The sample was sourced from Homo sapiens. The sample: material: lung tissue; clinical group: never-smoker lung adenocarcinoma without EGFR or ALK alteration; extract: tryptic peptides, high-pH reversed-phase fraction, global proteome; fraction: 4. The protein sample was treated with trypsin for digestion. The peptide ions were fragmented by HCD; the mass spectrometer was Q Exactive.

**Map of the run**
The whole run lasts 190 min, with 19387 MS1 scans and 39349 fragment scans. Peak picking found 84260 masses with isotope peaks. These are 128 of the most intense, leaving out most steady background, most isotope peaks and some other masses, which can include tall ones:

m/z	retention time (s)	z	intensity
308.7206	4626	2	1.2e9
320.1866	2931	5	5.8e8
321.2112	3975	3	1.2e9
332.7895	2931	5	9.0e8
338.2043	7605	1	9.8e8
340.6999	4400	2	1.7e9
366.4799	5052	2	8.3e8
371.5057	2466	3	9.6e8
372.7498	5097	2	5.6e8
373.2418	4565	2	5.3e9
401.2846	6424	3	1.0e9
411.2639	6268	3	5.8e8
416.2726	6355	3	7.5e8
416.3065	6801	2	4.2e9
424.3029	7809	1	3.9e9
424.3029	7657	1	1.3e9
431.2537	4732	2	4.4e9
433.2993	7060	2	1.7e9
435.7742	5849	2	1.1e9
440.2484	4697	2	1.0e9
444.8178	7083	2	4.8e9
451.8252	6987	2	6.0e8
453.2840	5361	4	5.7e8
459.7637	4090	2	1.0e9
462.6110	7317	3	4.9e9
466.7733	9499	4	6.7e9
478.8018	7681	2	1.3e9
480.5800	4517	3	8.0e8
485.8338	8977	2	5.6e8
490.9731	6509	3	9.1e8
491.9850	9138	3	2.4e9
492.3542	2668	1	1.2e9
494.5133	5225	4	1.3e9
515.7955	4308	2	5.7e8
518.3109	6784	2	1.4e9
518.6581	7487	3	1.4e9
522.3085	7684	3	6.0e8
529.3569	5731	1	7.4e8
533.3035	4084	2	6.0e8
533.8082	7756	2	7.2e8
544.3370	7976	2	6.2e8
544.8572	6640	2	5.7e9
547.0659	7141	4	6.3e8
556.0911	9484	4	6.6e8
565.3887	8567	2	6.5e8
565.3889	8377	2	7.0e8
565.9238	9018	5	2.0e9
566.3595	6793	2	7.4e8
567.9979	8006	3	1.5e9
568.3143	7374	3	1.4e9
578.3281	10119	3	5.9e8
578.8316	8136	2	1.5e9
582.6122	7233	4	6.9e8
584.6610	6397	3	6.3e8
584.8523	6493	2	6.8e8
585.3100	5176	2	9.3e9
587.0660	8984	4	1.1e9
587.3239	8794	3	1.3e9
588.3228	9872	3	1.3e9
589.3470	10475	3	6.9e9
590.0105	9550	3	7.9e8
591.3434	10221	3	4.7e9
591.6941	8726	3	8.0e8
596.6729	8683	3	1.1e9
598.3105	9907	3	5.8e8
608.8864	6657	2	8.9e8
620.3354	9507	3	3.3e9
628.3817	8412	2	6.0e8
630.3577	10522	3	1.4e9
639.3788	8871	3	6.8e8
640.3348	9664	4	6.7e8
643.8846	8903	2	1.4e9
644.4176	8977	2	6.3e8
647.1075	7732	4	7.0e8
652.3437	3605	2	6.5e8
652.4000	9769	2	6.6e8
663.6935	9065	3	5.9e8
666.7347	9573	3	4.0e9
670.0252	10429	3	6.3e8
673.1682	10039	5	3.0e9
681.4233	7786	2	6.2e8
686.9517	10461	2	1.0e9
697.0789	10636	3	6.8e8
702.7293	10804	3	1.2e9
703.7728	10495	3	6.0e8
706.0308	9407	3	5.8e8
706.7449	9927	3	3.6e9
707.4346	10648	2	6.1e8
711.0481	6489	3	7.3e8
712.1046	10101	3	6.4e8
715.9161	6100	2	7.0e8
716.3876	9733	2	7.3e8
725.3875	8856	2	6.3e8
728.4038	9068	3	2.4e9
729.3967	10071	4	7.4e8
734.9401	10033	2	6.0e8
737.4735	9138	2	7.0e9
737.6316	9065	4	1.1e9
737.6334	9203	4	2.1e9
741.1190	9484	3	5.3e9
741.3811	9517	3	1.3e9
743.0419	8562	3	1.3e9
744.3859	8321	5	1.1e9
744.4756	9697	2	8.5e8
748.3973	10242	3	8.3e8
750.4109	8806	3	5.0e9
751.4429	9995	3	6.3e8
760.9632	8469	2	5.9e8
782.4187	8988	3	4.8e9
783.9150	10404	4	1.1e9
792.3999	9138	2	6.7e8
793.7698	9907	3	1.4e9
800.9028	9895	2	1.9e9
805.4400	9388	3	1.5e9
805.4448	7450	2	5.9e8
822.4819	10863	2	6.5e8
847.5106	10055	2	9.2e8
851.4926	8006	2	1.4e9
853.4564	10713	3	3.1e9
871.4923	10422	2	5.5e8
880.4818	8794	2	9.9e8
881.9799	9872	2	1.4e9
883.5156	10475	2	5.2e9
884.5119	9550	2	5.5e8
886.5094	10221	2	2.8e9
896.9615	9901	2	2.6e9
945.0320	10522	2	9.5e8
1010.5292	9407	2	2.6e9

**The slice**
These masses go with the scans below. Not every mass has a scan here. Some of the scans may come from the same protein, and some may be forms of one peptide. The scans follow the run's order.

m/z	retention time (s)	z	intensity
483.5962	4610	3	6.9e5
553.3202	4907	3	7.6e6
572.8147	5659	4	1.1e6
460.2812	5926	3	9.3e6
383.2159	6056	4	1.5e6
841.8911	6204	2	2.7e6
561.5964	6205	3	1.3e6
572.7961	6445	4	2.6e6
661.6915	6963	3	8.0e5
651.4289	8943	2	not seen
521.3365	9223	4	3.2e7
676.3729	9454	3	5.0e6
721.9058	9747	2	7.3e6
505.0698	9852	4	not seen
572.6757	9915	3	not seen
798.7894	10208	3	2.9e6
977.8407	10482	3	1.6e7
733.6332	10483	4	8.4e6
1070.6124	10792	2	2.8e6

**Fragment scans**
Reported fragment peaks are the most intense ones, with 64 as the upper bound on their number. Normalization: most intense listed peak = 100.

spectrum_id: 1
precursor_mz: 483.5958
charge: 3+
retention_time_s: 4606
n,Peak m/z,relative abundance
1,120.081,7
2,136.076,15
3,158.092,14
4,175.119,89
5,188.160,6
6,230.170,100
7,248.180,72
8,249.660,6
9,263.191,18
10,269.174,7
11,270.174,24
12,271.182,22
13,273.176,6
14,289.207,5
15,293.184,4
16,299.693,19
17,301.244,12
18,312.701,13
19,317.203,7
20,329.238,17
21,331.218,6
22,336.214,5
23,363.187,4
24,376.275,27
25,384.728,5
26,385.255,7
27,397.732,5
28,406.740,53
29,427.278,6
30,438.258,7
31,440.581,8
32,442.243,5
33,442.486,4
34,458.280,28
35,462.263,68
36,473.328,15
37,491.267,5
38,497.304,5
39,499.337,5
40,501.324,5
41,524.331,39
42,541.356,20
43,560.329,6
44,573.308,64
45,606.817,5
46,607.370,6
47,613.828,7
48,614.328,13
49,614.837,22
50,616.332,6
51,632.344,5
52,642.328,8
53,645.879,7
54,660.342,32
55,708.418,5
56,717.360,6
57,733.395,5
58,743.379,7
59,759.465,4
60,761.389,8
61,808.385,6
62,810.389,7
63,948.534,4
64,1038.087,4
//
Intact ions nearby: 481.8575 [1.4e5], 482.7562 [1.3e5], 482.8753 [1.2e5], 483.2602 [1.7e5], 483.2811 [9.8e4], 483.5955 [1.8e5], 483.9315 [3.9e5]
Sequence: (tmt)-VEDSTM(ox)PIRR
How sure: 99%
Source protein: Heterochromatin protein 1-binding protein 3 (HP1BP3, Q5SSJ5)
Peaks accounted for: 158.092 (y1-NH3); 175.119 (y1); 230.170 (whole tag); 271.182 (y4^2+); 301.244 (a1); 329.238 (b1); 331.218 (y2); 427.278 (y3-NH3); 458.280 (b2); 462.263 (precursor-CH4SO^3+); 524.331 (y4-NH3); 541.356 (y4); 573.308 (b3); 632.344 (a4); 642.328 (b4-H2O); 660.342 (b4); 733.395 (a5); 743.379 (b5-H2O); 761.389 (b5)

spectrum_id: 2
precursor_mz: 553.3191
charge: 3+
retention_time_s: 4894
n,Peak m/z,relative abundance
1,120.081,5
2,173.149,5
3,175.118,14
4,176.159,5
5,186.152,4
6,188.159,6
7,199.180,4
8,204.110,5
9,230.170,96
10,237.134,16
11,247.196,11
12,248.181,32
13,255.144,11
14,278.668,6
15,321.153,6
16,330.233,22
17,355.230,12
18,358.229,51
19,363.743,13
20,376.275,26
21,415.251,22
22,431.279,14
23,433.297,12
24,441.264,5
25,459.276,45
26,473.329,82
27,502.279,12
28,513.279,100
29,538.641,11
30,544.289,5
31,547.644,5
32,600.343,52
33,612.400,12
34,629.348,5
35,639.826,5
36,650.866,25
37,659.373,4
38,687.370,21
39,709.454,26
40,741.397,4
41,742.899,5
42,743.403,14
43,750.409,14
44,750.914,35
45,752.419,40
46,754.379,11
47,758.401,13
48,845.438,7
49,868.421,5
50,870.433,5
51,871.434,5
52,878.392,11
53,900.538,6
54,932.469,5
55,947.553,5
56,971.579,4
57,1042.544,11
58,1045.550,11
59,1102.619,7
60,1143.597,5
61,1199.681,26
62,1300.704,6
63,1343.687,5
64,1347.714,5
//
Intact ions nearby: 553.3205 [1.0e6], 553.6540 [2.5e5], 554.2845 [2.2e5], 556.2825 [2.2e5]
Sequence: (tmt)-QTPMASSPRPK(tmt)
How sure: 99%
Source protein: Heterochromatin protein 1-binding protein 3 (HP1BP3, Q5SSJ5)
Peaks accounted for: 230.170 (whole tag); 330.233 (a1); 355.230 (y4-NH3^2+); 358.229 (b1); 363.743 (y4^2+); 376.275 (y1); 431.279 (a2); 441.264 (b2-H2O); 459.276 (b2); 473.329 (y2); 547.644 (precursor-NH3^3+); 600.343 (y9^2+); 612.400 (y3-NH3); 650.866 (y10^2+); 659.373 (a4); 687.370 (b4); 709.454 (y4-NH3); 758.401 (b5); 845.438 (b6); 900.538 (y6); 932.469 (b7); 971.579 (y7); 1102.619 (y8); 1199.681 (y9); 1300.704 (y10)

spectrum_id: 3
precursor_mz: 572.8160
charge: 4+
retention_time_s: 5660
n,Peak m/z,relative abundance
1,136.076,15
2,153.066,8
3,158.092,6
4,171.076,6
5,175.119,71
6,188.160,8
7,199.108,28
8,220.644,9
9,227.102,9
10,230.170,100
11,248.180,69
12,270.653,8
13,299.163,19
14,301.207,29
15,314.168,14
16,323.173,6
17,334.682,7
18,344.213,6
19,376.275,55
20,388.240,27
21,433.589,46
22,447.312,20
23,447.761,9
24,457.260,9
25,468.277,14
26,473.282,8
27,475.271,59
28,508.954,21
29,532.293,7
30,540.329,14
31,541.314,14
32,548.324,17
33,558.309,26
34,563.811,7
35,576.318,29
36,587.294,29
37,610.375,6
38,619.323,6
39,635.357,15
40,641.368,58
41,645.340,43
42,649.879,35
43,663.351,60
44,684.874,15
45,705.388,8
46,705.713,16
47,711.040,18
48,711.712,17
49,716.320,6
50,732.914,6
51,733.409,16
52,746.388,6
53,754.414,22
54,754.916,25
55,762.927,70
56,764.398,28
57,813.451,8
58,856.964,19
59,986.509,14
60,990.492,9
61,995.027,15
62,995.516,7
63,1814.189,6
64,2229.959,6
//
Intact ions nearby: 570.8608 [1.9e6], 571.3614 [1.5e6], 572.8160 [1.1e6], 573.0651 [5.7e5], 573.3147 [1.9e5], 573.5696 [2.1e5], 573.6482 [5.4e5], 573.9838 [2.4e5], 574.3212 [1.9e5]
Sequence: (tmt)-ASSTSTPEPTRK(tmt)PWER
How sure: 99%
Source protein: Protein enabled homolog (ENAH, Q8N8S7)
Peaks accounted for: 158.092 (y1-NH3); 175.119 (y1); 199.108 (internal TP); 227.102 (internal PE); 230.170 (whole tag); 301.207 (b1); 388.240 (b2); 433.589 (y8^3+); 457.260 (b3-H2O); 475.271 (b3); 508.954 (y10^3+); 548.324 (a4); 558.309 (b4-H2O); 576.318 (b4); 587.294 (y4); 635.357 (a5); 641.368 (y8-NH3^2+); 645.340 (b5-H2O); 649.879 (y8^2+); 663.351 (b5); 746.388 (b6-H2O); 754.414 (y10-NH3^2+); 754.916 (y10-NH3^2+ isotope); 762.927 (y10^2+); 764.398 (b6); 813.451 (y11^2+); 856.964 (y12^2+); 990.492 (b8)

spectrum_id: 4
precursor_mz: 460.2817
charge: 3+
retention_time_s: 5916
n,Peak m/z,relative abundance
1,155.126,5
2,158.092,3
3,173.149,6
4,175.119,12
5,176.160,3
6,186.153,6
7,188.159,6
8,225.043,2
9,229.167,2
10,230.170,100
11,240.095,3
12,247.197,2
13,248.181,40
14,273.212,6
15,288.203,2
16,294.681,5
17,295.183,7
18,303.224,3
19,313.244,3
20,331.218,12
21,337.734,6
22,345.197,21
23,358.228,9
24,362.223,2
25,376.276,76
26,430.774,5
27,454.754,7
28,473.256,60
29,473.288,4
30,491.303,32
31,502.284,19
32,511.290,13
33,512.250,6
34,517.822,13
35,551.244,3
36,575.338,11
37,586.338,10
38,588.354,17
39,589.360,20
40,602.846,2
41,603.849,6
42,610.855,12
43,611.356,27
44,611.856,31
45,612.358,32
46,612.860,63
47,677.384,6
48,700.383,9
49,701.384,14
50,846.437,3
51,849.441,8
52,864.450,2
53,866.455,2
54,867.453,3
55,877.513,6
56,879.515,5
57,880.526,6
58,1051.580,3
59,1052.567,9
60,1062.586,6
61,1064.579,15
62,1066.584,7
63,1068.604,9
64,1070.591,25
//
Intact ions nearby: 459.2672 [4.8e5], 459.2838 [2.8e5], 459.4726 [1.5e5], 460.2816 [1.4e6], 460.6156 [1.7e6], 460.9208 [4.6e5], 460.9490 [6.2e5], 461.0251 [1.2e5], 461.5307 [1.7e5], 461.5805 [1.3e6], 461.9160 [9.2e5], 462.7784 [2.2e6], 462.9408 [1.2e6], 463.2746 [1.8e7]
Sequence: no reliable match

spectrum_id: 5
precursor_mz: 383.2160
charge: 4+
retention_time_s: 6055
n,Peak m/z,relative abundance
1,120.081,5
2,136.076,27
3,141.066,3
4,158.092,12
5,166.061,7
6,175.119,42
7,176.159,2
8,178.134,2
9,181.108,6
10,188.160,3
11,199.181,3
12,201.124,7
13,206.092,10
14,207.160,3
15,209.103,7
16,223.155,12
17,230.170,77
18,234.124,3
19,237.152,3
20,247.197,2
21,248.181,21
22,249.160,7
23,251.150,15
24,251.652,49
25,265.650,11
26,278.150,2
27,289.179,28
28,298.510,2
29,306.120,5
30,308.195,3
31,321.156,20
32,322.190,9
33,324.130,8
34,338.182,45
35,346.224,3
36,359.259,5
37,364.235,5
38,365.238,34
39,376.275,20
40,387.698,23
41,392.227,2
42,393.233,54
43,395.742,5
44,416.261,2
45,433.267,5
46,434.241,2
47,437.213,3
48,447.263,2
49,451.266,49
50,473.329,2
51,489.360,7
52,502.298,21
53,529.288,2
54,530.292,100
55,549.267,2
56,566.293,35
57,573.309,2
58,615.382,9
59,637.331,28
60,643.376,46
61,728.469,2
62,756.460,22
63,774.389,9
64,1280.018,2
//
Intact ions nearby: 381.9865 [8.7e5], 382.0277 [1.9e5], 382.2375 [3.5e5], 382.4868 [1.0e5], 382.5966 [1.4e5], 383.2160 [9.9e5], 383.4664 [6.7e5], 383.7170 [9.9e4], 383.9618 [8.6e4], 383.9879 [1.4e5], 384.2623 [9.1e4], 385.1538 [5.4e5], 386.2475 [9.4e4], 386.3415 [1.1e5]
Sequence: (tmt)-YHIIHADIYR
How sure: 99%
Source protein: Methionine--tRNA ligase, cytoplasmic (MARS1, P56192)
Peaks accounted for: 136.076 (Imm-Y); 158.092 (y1-NH3); 175.119 (y1); 181.108 (internal HA-CO); 209.103 (internal HA); 223.155 (internal HI-CO); 230.170 (whole tag); 251.150 (internal HI); 265.650 (b2^2+); 298.510 (b5^3+); 321.156 (y2-NH3); 322.190 (b3^2+); 324.130 (internal HAD); 338.182 (y2); 364.235 (internal HII); 365.238 (a1); 387.698 (y6^2+); 393.233 (b1); 434.241 (y3-NH3); 437.213 (internal IHAD); 447.263 (b5^2+); 451.266 (y3); 502.298 (a2); 530.292 (b2); 549.267 (y4-NH3); 566.293 (y4); 615.382 (a3); 637.331 (y5); 643.376 (b3); 728.469 (a4); 756.460 (b4); 774.389 (y6)

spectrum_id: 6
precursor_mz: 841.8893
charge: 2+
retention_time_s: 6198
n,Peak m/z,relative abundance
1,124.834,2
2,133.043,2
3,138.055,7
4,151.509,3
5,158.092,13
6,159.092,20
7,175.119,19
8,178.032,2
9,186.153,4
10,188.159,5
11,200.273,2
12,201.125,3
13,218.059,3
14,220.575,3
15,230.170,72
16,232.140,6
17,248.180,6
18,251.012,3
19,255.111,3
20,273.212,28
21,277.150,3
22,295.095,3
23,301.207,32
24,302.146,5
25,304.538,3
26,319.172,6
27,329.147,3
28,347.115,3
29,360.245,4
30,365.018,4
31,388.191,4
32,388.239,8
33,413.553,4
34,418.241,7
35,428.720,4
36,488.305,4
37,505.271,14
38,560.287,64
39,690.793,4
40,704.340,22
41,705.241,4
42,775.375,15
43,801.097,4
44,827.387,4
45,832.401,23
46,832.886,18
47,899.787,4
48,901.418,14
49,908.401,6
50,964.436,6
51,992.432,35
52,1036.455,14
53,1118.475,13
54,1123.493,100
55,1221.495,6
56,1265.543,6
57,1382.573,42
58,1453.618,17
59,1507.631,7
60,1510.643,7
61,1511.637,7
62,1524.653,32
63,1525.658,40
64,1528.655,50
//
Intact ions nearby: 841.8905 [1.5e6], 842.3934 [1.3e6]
Sequence: (tmt)-ASGDSGAGC(cam)WSVSGR
How sure: 99%
Source protein: Tripeptidyl-peptidase 1 (TPP1, O14773)
Peaks accounted for: 133.043 (Imm-C(cam)); 158.092 (y1-NH3); 159.092 (Imm-W); 175.119 (y1); 218.059 (internal GC(cam)); 230.170 (whole tag); 232.140 (y2); 273.212 (a1); 301.207 (b1); 302.146 (y3-NH3); 319.172 (y3); 347.115 (internal C(cam)W); 360.245 (a2); 388.239 (b2); 418.241 (y4); 505.271 (y5); 560.287 (b4); 704.340 (b6); 775.375 (b7); 832.401 (b8); 832.886 (precursor-H2O^2+); 908.401 (y8); 964.436 (a9); 992.432 (b9); 1036.455 (y10); 1123.493 (y11); 1221.495 (y12-NH3); 1265.543 (b11); 1382.573 (y14)

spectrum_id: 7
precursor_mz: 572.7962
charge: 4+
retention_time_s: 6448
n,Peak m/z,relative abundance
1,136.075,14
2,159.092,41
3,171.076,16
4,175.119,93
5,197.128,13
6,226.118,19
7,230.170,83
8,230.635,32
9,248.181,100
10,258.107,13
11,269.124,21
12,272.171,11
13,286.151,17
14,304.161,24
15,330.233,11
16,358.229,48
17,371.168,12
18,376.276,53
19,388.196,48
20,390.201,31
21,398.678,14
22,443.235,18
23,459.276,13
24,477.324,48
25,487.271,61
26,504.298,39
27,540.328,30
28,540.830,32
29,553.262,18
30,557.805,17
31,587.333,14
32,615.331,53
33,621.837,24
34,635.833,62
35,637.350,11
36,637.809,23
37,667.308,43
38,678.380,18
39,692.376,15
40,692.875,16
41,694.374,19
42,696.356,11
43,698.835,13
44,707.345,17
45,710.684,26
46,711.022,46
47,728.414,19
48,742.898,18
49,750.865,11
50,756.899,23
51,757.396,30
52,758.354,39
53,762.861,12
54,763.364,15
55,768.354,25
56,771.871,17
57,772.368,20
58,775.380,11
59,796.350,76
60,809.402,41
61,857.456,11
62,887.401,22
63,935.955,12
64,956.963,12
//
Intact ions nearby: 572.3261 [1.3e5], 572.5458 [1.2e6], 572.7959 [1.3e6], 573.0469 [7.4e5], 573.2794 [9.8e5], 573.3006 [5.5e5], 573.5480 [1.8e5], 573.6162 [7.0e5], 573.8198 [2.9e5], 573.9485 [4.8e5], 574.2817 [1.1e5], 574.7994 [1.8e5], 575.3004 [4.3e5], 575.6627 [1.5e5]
Sequence: (tmt)-QEQLEREQLEWERER selected as M+1
How sure: 99%
Source protein: Protein enabled homolog (ENAH, Q8N8S7)
Peaks accounted for: 159.092 (Imm-W); 175.119 (y1); 230.170 (whole tag); 230.635 (y3^2+); 258.107 (internal EQ); 286.151 (y2-H2O); 304.161 (y2); 330.233 (a1); 358.229 (b1); 388.196 (y5^2+); 443.235 (y3-NH3); 459.276 (a2); 487.271 (b2); 587.333 (a3); 615.331 (b3); 635.833 (b8^2+); 637.809 (y9^2+); 692.376 (b9^2+); 692.875 (b9^2+ isotope); 707.345 (y10-NH3^2+); 728.414 (b4); 756.899 (b10^2+); 757.396 (b10^2+ isotope); 758.354 (y5-NH3); 771.871 (y11-NH3^2+); 772.368 (y11-NH3^2+ isotope); 775.380 (y5); 857.456 (b5); 887.401 (y6-NH3); 956.963 (y14-NH3^2+)

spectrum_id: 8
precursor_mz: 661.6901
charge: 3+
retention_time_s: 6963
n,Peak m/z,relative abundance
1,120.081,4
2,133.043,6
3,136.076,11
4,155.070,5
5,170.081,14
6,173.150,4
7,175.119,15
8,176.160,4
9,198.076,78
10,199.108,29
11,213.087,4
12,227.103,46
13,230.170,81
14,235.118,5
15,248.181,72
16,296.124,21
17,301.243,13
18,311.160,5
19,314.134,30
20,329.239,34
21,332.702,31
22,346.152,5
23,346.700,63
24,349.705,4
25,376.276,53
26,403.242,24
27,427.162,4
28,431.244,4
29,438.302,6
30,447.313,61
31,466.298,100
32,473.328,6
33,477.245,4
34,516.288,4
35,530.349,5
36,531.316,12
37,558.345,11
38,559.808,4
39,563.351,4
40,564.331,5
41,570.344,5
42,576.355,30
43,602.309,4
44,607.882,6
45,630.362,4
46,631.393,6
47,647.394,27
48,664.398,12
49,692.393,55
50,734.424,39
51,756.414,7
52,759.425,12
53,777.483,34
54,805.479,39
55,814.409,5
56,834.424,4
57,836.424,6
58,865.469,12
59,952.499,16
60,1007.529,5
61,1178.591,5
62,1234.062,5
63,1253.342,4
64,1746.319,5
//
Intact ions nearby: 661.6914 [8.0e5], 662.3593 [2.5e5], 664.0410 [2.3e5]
Sequence: (tmt)-VHPEIPESMSAEAK(tmt)
How sure: 99%
Source protein: Mitogen-activated protein kinase kinase kinase 5 (MAP3K5, Q99683)
Peaks accounted for: 199.108 (internal PE-CO); 227.103 (internal PE); 230.170 (whole tag); 235.118 (internal HP); 296.124 (internal PES-H2O); 301.243 (a1); 314.134 (internal PES); 329.239 (b1); 346.700 (b4^2+); 376.276 (y1); 403.242 (b5^2+); 438.302 (a2); 447.313 (y2); 466.298 (b2); 477.245 (internal HPEI); 516.288 (b7^2+); 558.345 (y3-H2O); 559.808 (b8^2+); 563.351 (b3); 576.355 (y3); 630.362 (y4-NH3); 647.394 (y4); 664.398 (a4); 692.393 (b4); 734.424 (y5); 777.483 (a5); 805.479 (b5); 865.469 (y6); 952.499 (y7); 1178.591 (y9)

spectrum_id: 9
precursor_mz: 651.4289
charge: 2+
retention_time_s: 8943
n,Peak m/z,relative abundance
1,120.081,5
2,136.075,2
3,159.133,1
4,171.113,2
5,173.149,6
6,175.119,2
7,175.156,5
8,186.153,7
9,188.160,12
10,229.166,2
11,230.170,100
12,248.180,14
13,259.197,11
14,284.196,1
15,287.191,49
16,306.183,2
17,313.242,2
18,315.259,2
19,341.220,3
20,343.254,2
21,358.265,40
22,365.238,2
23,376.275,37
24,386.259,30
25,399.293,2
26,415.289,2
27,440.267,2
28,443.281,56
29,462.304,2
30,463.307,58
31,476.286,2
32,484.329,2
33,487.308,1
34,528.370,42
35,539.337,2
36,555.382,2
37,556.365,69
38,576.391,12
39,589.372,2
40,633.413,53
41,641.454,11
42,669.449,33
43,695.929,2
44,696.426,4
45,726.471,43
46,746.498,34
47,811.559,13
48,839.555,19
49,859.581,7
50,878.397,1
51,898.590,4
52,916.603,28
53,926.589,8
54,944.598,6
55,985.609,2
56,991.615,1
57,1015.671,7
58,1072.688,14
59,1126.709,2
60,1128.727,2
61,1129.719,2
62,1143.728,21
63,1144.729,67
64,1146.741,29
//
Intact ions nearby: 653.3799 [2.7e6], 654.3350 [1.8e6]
Sequence: (tmt)-GVGLLGISK(tmt)
How sure: 99%
Source protein: Acyl-coenzyme A thioesterase 1 (ACOT1, Q86TX2) (or a close relative)
Peaks accounted for: 171.113 (internal GL); 230.170 (whole tag); 259.197 (a1); 284.196 (internal GLL); 287.191 (b1); 341.220 (internal GLLG); 358.265 (a2); 365.238 (y5-NH3^2+); 376.275 (y1); 386.259 (b2); 415.289 (a3); 443.281 (b3); 463.307 (y2); 528.370 (a4); 556.365 (b4); 576.391 (y3); 633.413 (y4); 641.454 (a5); 669.449 (b5); 726.471 (b6); 746.498 (y5); 811.559 (a7); 839.555 (b7); 859.581 (y6); 898.590 (y7-H2O); 916.603 (y7); 926.589 (b8); 1015.671 (y8)

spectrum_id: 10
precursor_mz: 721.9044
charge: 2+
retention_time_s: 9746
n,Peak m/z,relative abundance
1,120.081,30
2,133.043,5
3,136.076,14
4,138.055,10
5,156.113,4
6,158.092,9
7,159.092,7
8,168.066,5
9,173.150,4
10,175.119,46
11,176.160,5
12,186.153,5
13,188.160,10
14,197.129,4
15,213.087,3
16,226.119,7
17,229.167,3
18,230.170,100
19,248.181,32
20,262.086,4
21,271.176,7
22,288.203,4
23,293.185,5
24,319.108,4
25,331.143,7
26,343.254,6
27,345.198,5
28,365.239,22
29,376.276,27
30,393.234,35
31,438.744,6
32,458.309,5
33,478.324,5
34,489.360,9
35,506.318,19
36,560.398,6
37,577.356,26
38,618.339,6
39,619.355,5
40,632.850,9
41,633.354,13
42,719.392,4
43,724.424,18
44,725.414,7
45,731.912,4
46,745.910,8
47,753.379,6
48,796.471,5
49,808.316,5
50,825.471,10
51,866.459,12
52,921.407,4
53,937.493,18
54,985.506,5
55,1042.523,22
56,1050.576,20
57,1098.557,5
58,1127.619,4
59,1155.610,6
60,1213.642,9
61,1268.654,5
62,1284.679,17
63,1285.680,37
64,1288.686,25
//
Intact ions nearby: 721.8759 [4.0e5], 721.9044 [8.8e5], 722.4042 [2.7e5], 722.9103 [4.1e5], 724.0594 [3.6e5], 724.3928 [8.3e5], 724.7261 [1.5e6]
Sequence: (tmt)-YLAFTC(cam)GLIR
How sure: 99%
Source protein: Trafficking protein particle complex subunit 6B (TRAPPC6B, Q86SZ2)
Peaks accounted for: 120.081 (Imm-F); 133.043 (Imm-C(cam)); 136.076 (Imm-Y); 158.092 (y1-NH3); 175.119 (y1); 230.170 (whole tag); 262.086 (internal TC(cam)); 271.176 (y2-NH3); 288.203 (y2); 319.108 (internal TC(cam)G); 331.143 (internal C(cam)GL); 365.239 (a1); 393.234 (b1); 458.309 (y4); 478.324 (a2); 506.318 (b2); 577.356 (b3); 618.339 (y5); 719.392 (y6); 724.424 (b4); 825.471 (b5); 866.459 (y7); 937.493 (y8); 985.506 (b6); 1042.523 (b7); 1050.576 (y9); 1127.619 (a8); 1155.610 (b8)

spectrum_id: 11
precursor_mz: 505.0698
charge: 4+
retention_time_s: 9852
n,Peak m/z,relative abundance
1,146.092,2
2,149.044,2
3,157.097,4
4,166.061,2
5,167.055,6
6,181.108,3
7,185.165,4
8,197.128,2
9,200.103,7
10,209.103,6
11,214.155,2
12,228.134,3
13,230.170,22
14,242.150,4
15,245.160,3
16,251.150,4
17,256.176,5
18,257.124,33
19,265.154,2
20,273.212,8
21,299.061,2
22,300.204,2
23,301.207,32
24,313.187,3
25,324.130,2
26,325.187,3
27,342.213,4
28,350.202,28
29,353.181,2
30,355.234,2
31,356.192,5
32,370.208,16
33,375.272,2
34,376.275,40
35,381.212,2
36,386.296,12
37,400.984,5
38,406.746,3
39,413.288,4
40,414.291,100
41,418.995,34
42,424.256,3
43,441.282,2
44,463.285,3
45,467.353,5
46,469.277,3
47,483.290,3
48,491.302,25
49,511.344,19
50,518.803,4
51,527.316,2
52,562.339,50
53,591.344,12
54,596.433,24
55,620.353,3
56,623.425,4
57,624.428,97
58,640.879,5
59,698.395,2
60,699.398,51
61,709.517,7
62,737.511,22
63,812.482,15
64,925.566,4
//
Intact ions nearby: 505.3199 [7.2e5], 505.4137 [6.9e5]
Sequence: (tmt)-ALPLIVGAQLIHADK(tmt)
How sure: 99%
Source protein: Heterochromatin protein 1-binding protein 3 (HP1BP3, Q5SSJ5)
Peaks accounted for: 157.097 (internal VG); 181.108 (internal HA-CO); 200.103 (internal AQ); 209.103 (internal HA); 214.155 (internal QL-CO); 228.134 (internal VGA); 230.170 (whole tag); 242.150 (internal QL); 251.150 (internal IH); 257.124 (internal GAQ); 273.212 (a1); 301.207 (b1); 313.187 (internal AQL); 324.130 (internal HAD); 350.202 (y4^2+); 355.234 (internal QLI); 356.192 (internal VGAQ); 370.208 (internal GAQL); 376.275 (y1); 386.296 (a2); 406.746 (y5^2+); 414.291 (b2); 463.285 (y6^2+); 491.302 (y2); 511.344 (b3); 518.803 (y7-NH3^2+); 527.316 (y7^2+); 562.339 (y3); 591.344 (y9^2+); 596.433 (a4); 624.428 (b4); 640.879 (y10^2+); 699.398 (y4); 709.517 (a5); 737.511 (b5); 812.482 (y5); 925.566 (y6)

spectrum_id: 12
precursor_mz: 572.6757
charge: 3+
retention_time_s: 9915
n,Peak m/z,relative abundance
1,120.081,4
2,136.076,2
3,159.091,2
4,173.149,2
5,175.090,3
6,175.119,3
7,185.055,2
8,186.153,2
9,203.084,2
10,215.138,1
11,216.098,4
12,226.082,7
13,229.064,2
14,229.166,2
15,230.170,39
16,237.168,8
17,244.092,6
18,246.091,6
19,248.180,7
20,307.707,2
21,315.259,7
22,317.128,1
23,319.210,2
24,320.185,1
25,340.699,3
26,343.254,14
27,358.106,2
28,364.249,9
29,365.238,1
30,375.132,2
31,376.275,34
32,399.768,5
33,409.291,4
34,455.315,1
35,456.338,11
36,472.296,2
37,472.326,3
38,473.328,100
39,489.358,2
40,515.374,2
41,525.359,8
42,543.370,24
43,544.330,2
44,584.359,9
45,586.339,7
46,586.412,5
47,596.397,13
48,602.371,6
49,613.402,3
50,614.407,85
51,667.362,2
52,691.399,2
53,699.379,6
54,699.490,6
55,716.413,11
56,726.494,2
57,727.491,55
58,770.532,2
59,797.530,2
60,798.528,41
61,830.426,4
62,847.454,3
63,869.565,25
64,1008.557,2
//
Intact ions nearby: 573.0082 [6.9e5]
Sequence: (tmt)-ILSAIAAMNEPK(tmt)
How sure: 99%
Source protein: Heterochromatin protein 1-binding protein 3 (HP1BP3, Q5SSJ5)
Peaks accounted for: 175.090 (internal AM-CO); 203.084 (internal AM); 216.098 (internal NE-CO); 226.082 (internal NE-H2O); 230.170 (whole tag); 237.168 (y2^2+); 244.092 (internal NE); 246.091 (internal MN); 315.259 (a1); 317.128 (internal AMN); 343.254 (b1); 375.132 (internal MNE); 376.275 (y1); 455.315 (y2-H2O); 456.338 (b2); 473.328 (y2); 515.374 (a3); 525.359 (b3-H2O); 543.370 (b3); 584.359 (y3-H2O); 586.412 (a4); 596.397 (b4-H2O); 602.371 (y3); 614.407 (b4); 716.413 (y4); 727.491 (b5); 770.532 (a6); 798.528 (b6); 830.426 (y5-NH3); 847.454 (y5); 869.565 (b7)

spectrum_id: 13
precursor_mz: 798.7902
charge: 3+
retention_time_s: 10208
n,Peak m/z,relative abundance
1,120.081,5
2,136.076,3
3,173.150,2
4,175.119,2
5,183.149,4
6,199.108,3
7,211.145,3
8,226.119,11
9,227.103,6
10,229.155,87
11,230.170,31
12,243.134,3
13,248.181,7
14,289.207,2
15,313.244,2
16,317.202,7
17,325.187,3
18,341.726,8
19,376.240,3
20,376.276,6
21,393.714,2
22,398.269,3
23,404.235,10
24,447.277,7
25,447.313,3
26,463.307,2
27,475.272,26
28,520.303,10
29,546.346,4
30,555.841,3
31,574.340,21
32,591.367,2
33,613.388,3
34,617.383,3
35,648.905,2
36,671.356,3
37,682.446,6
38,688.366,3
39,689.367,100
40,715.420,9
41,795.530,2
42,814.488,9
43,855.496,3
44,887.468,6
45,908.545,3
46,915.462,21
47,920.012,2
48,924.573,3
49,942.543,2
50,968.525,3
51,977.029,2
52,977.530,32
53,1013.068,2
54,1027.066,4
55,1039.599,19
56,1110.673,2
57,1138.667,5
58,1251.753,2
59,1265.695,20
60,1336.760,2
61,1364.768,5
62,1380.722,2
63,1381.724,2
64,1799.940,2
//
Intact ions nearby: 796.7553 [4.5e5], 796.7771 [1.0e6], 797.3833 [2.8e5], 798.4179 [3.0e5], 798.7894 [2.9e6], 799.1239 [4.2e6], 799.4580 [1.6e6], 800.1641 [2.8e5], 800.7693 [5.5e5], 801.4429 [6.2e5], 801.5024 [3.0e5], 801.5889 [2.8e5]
Sequence: (tmt)-SSAVDPEPQVK(tmt)LEDVLPL
How sure: 99%
Source protein: Heterochromatin protein 1-binding protein 3 (HP1BP3, Q5SSJ5)
Peaks accounted for: 199.108 (internal PE-CO); 211.145 (y2-H2O); 226.119 (internal PQ); 227.103 (internal PE); 229.155 (y2); 230.170 (whole tag); 243.134 (internal LE); 289.207 (a1); 317.202 (b1); 325.187 (internal PQV); 376.240 (a2); 404.235 (b2); 447.277 (a3); 475.272 (b3); 546.346 (a4); 574.340 (b4); 671.356 (b5-H2O); 682.446 (internal PQVK(tmt)); 689.367 (b5); 715.420 (internal K(tmt)LED); 795.530 (internal PQVK(tmt)L); 855.496 (b12^2+); 887.468 (a7); 908.545 (internal PEPQVK(tmt)); 915.462 (b7); 920.012 (b13^2+); 924.573 (internal PQVK(tmt)LE); 968.525 (b14-H2O^2+); 977.530 (b14^2+); 1027.066 (b15^2+)

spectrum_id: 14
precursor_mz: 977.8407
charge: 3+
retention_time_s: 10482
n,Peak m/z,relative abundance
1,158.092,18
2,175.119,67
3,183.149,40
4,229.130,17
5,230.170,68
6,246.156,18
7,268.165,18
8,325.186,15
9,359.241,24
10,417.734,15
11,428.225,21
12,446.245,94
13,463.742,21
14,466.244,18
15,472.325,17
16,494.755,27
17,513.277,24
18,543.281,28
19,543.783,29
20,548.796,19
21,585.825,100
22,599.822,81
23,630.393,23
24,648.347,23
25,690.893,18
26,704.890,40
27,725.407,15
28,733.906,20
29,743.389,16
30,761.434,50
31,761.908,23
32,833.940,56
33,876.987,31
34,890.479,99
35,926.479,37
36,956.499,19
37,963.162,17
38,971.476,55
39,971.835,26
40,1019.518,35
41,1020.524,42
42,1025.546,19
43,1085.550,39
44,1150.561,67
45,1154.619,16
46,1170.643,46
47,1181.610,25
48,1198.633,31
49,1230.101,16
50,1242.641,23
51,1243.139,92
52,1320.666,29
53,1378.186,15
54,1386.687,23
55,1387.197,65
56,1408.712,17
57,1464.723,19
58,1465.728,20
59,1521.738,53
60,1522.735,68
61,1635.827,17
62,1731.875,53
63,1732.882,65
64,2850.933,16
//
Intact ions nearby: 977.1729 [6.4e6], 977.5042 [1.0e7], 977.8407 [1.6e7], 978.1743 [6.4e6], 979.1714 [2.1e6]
Sequence: (tmt)-TDTGRGNGPLPLGGSGLMEEMSALLAR selected as M+2
How sure: 99%
Source protein: Protein enabled homolog (ENAH, Q8N8S7)
Peaks accounted for: 158.092 (y1-NH3); 175.119 (y1); 229.130 (y2-NH3); 230.170 (whole tag); 246.156 (y2); 268.165 (internal GPL); 325.186 (internal PLGG); 359.241 (y3); 446.245 (b2); 466.244 (b7^2+); 472.325 (y4); 494.755 (b8^2+); 543.281 (b9^2+); 543.783 (b9^2+ isotope); 599.822 (b10^2+); 630.393 (y6); 648.347 (b11^2+); 704.890 (b12^2+); 743.389 (b5-NH3); 761.434 (y7); 761.908 (b14^2+); 833.940 (b16^2+); 890.479 (y8); 971.476 (b8-NH3); 1019.518 (y9); 1020.524 (b19^2+); 1085.550 (b9); 1150.561 (y10); 1170.643 (a10); 1181.610 (b10-NH3); 1198.633 (b10); 1242.641 (y25^2+); 1243.139 (y25^2+ isotope); 1320.666 (y12); 1464.723 (y14); 1465.728 (y14 isotope); 1521.738 (y15); 1522.735 (y15 isotope); 1731.875 (y17); 1732.882 (y17 isotope)

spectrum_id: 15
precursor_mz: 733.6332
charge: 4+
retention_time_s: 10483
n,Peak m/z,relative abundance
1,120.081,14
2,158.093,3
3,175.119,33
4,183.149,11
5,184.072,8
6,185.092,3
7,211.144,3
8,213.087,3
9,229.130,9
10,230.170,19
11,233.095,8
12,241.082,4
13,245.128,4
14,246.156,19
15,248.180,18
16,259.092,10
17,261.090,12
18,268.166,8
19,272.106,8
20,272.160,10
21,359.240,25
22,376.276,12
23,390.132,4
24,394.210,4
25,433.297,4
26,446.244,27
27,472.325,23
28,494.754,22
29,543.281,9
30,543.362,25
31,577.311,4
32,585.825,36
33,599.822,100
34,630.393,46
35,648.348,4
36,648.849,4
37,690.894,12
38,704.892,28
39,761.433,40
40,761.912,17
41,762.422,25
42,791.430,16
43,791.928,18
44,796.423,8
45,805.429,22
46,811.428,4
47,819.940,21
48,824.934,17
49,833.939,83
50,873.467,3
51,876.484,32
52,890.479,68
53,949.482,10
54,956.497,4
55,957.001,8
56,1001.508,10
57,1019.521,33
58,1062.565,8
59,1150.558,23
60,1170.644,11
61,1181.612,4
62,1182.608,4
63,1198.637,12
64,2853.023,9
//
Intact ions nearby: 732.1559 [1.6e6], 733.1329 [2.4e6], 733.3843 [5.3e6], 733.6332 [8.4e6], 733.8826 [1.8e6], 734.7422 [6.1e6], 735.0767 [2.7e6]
Sequence: (tmt)-TDTGRGNGPLPLGGSGLMEEMSALLAR selected as M+2
How sure: 99%
Source protein: Protein enabled homolog (ENAH, Q8N8S7)
Peaks accounted for: 158.093 (y1-NH3); 175.119 (y1); 183.149 (internal PL-CO); 211.144 (internal PL); 229.130 (y2-NH3); 230.170 (whole tag); 233.095 (internal ME-CO); 241.082 (internal EE-H2O); 246.156 (y2); 259.092 (internal EE); 261.090 (internal ME); 268.166 (internal GPL); 272.160 (internal SAL); 359.240 (y3); 390.132 (internal MEE); 446.244 (b2); 472.325 (y4); 494.754 (b8^2+); 543.281 (b9^2+); 543.362 (y5); 599.822 (b10^2+); 630.393 (y6); 648.348 (b11^2+); 648.849 (b11^2+ isotope); 704.892 (b12^2+); 761.433 (y7); 761.912 (b14^2+); 796.423 (b15-H2O^2+); 805.429 (b15^2+); 824.934 (b16-H2O^2+); 833.939 (b16^2+); 890.479 (y8); 1001.508 (y9-H2O); 1019.521 (y9); 1150.558 (y10); 1170.644 (a10); 1181.612 (b10-NH3); 1182.608 (b10-NH3 isotope); 1198.637 (b10)

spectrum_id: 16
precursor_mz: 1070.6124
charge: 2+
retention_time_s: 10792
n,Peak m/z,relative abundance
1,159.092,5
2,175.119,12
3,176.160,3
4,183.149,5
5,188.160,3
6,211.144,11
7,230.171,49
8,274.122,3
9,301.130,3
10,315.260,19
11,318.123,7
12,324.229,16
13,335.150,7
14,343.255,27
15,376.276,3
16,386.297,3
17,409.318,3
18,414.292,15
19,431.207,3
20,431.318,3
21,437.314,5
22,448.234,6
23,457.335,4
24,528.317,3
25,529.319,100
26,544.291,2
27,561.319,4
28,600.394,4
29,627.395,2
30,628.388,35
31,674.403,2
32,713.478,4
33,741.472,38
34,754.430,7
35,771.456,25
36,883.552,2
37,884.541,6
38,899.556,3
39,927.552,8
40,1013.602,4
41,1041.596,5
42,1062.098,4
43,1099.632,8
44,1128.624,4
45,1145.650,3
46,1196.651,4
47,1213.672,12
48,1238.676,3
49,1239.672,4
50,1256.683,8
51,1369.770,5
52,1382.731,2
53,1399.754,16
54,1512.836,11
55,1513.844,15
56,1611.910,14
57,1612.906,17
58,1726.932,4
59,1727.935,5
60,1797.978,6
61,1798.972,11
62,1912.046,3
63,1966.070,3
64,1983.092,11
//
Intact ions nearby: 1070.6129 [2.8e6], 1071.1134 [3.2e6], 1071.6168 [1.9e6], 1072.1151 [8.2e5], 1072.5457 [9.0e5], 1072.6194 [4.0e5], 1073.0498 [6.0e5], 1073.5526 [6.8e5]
Sequence: (tmt)-LADVLWNSQIPLLIC(cam)R
How sure: 99%
Source protein: NEDD8-activating enzyme E1 regulatory subunit (NAE1, Q13564)
Peaks accounted for: 159.092 (Imm-W); 175.119 (y1); 183.149 (internal IP-CO); 211.144 (internal IP); 230.171 (whole tag); 274.122 (internal IC(cam)); 301.130 (internal WN); 315.260 (a1); 318.123 (y2-NH3); 324.229 (internal IPL); 335.150 (y2); 343.255 (b1); 386.297 (a2); 414.292 (b2); 431.207 (y3-NH3); 437.314 (internal IPLL); 448.234 (y3); 529.319 (b3); 544.291 (y4-NH3); 561.319 (y4); 600.394 (a4); 628.388 (b4); 674.403 (y5); 713.478 (a5); 741.472 (b5); 754.430 (y6-NH3); 771.456 (y6); 884.541 (y7); 899.556 (a6); 927.552 (b6); 1013.602 (a7); 1041.596 (b7); 1062.098 (precursor-NH3^2+); 1099.632 (y9); 1128.624 (b8); 1196.651 (y10-NH3); 1213.672 (y10); 1238.676 (b9-H2O); 1239.672 (b9-H2O isotope); 1256.683 (b9); 1369.770 (b10); 1382.731 (y11-NH3); 1399.754 (y11); 1512.836 (y12); 1513.844 (y12 isotope); 1611.910 (y13); 1612.906 (y13 isotope); 1726.932 (y14); 1727.935 (y14 isotope); 1797.978 (y15); 1798.972 (y15 isotope)

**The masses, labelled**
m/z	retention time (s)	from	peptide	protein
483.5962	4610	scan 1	(tmt)-VEDSTM(ox)PIRR	HP1BP3
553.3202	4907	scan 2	(tmt)-QTPMASSPRPK(tmt)	HP1BP3
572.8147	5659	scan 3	(tmt)-ASSTSTPEPTRK(tmt)PWER	ENAH
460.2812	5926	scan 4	unassigned	-
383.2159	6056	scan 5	(tmt)-YHIIHADIYR	MARS1
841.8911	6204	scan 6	(tmt)-ASGDSGAGC(cam)WSVSGR	TPP1
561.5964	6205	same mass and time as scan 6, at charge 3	(tmt)-ASGDSGAGC(cam)WSVSGR	TPP1
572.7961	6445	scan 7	(tmt)-QEQLEREQLEWERER selected as M+1	ENAH
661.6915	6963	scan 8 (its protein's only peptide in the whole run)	(tmt)-VHPEIPESMSAEAK(tmt)	MAP3K5 (rests on one peptide)
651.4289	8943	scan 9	(tmt)-GVGLLGISK(tmt)	ACOT1 (or a close relative)
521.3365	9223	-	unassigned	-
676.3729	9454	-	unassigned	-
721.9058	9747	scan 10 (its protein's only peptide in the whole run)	(tmt)-YLAFTC(cam)GLIR	TRAPPC6B (rests on one peptide)
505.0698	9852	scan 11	(tmt)-ALPLIVGAQLIHADK(tmt)	HP1BP3
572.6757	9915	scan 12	(tmt)-ILSAIAAMNEPK(tmt)	HP1BP3
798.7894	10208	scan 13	(tmt)-SSAVDPEPQVK(tmt)LEDVLPL	HP1BP3
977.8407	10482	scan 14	(tmt)-TDTGRGNGPLPLGGSGLMEEMSALLAR selected as M+2	ENAH
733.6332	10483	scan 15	(tmt)-TDTGRGNGPLPLGGSGLMEEMSALLAR selected as M+2	ENAH
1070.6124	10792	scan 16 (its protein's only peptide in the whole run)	(tmt)-LADVLWNSQIPLLIC(cam)R	NAE1 (rests on one peptide)

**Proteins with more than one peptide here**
- Scans 1, 2, 11, 12 and 13: 5 peptides of Heterochromatin protein 1-binding protein 3 (HP1BP3, Q5SSJ5). These scans cover residues 15-29, 34-43, 150-160, 248-265 and 346-357 of its 553 residues.
- Scans 3, 7, 14 and 15: 3 peptides of Protein enabled homolog (ENAH, Q8N8S7). These scans cover residues 248-262, 428-454 and 484-499 of its 591 residues.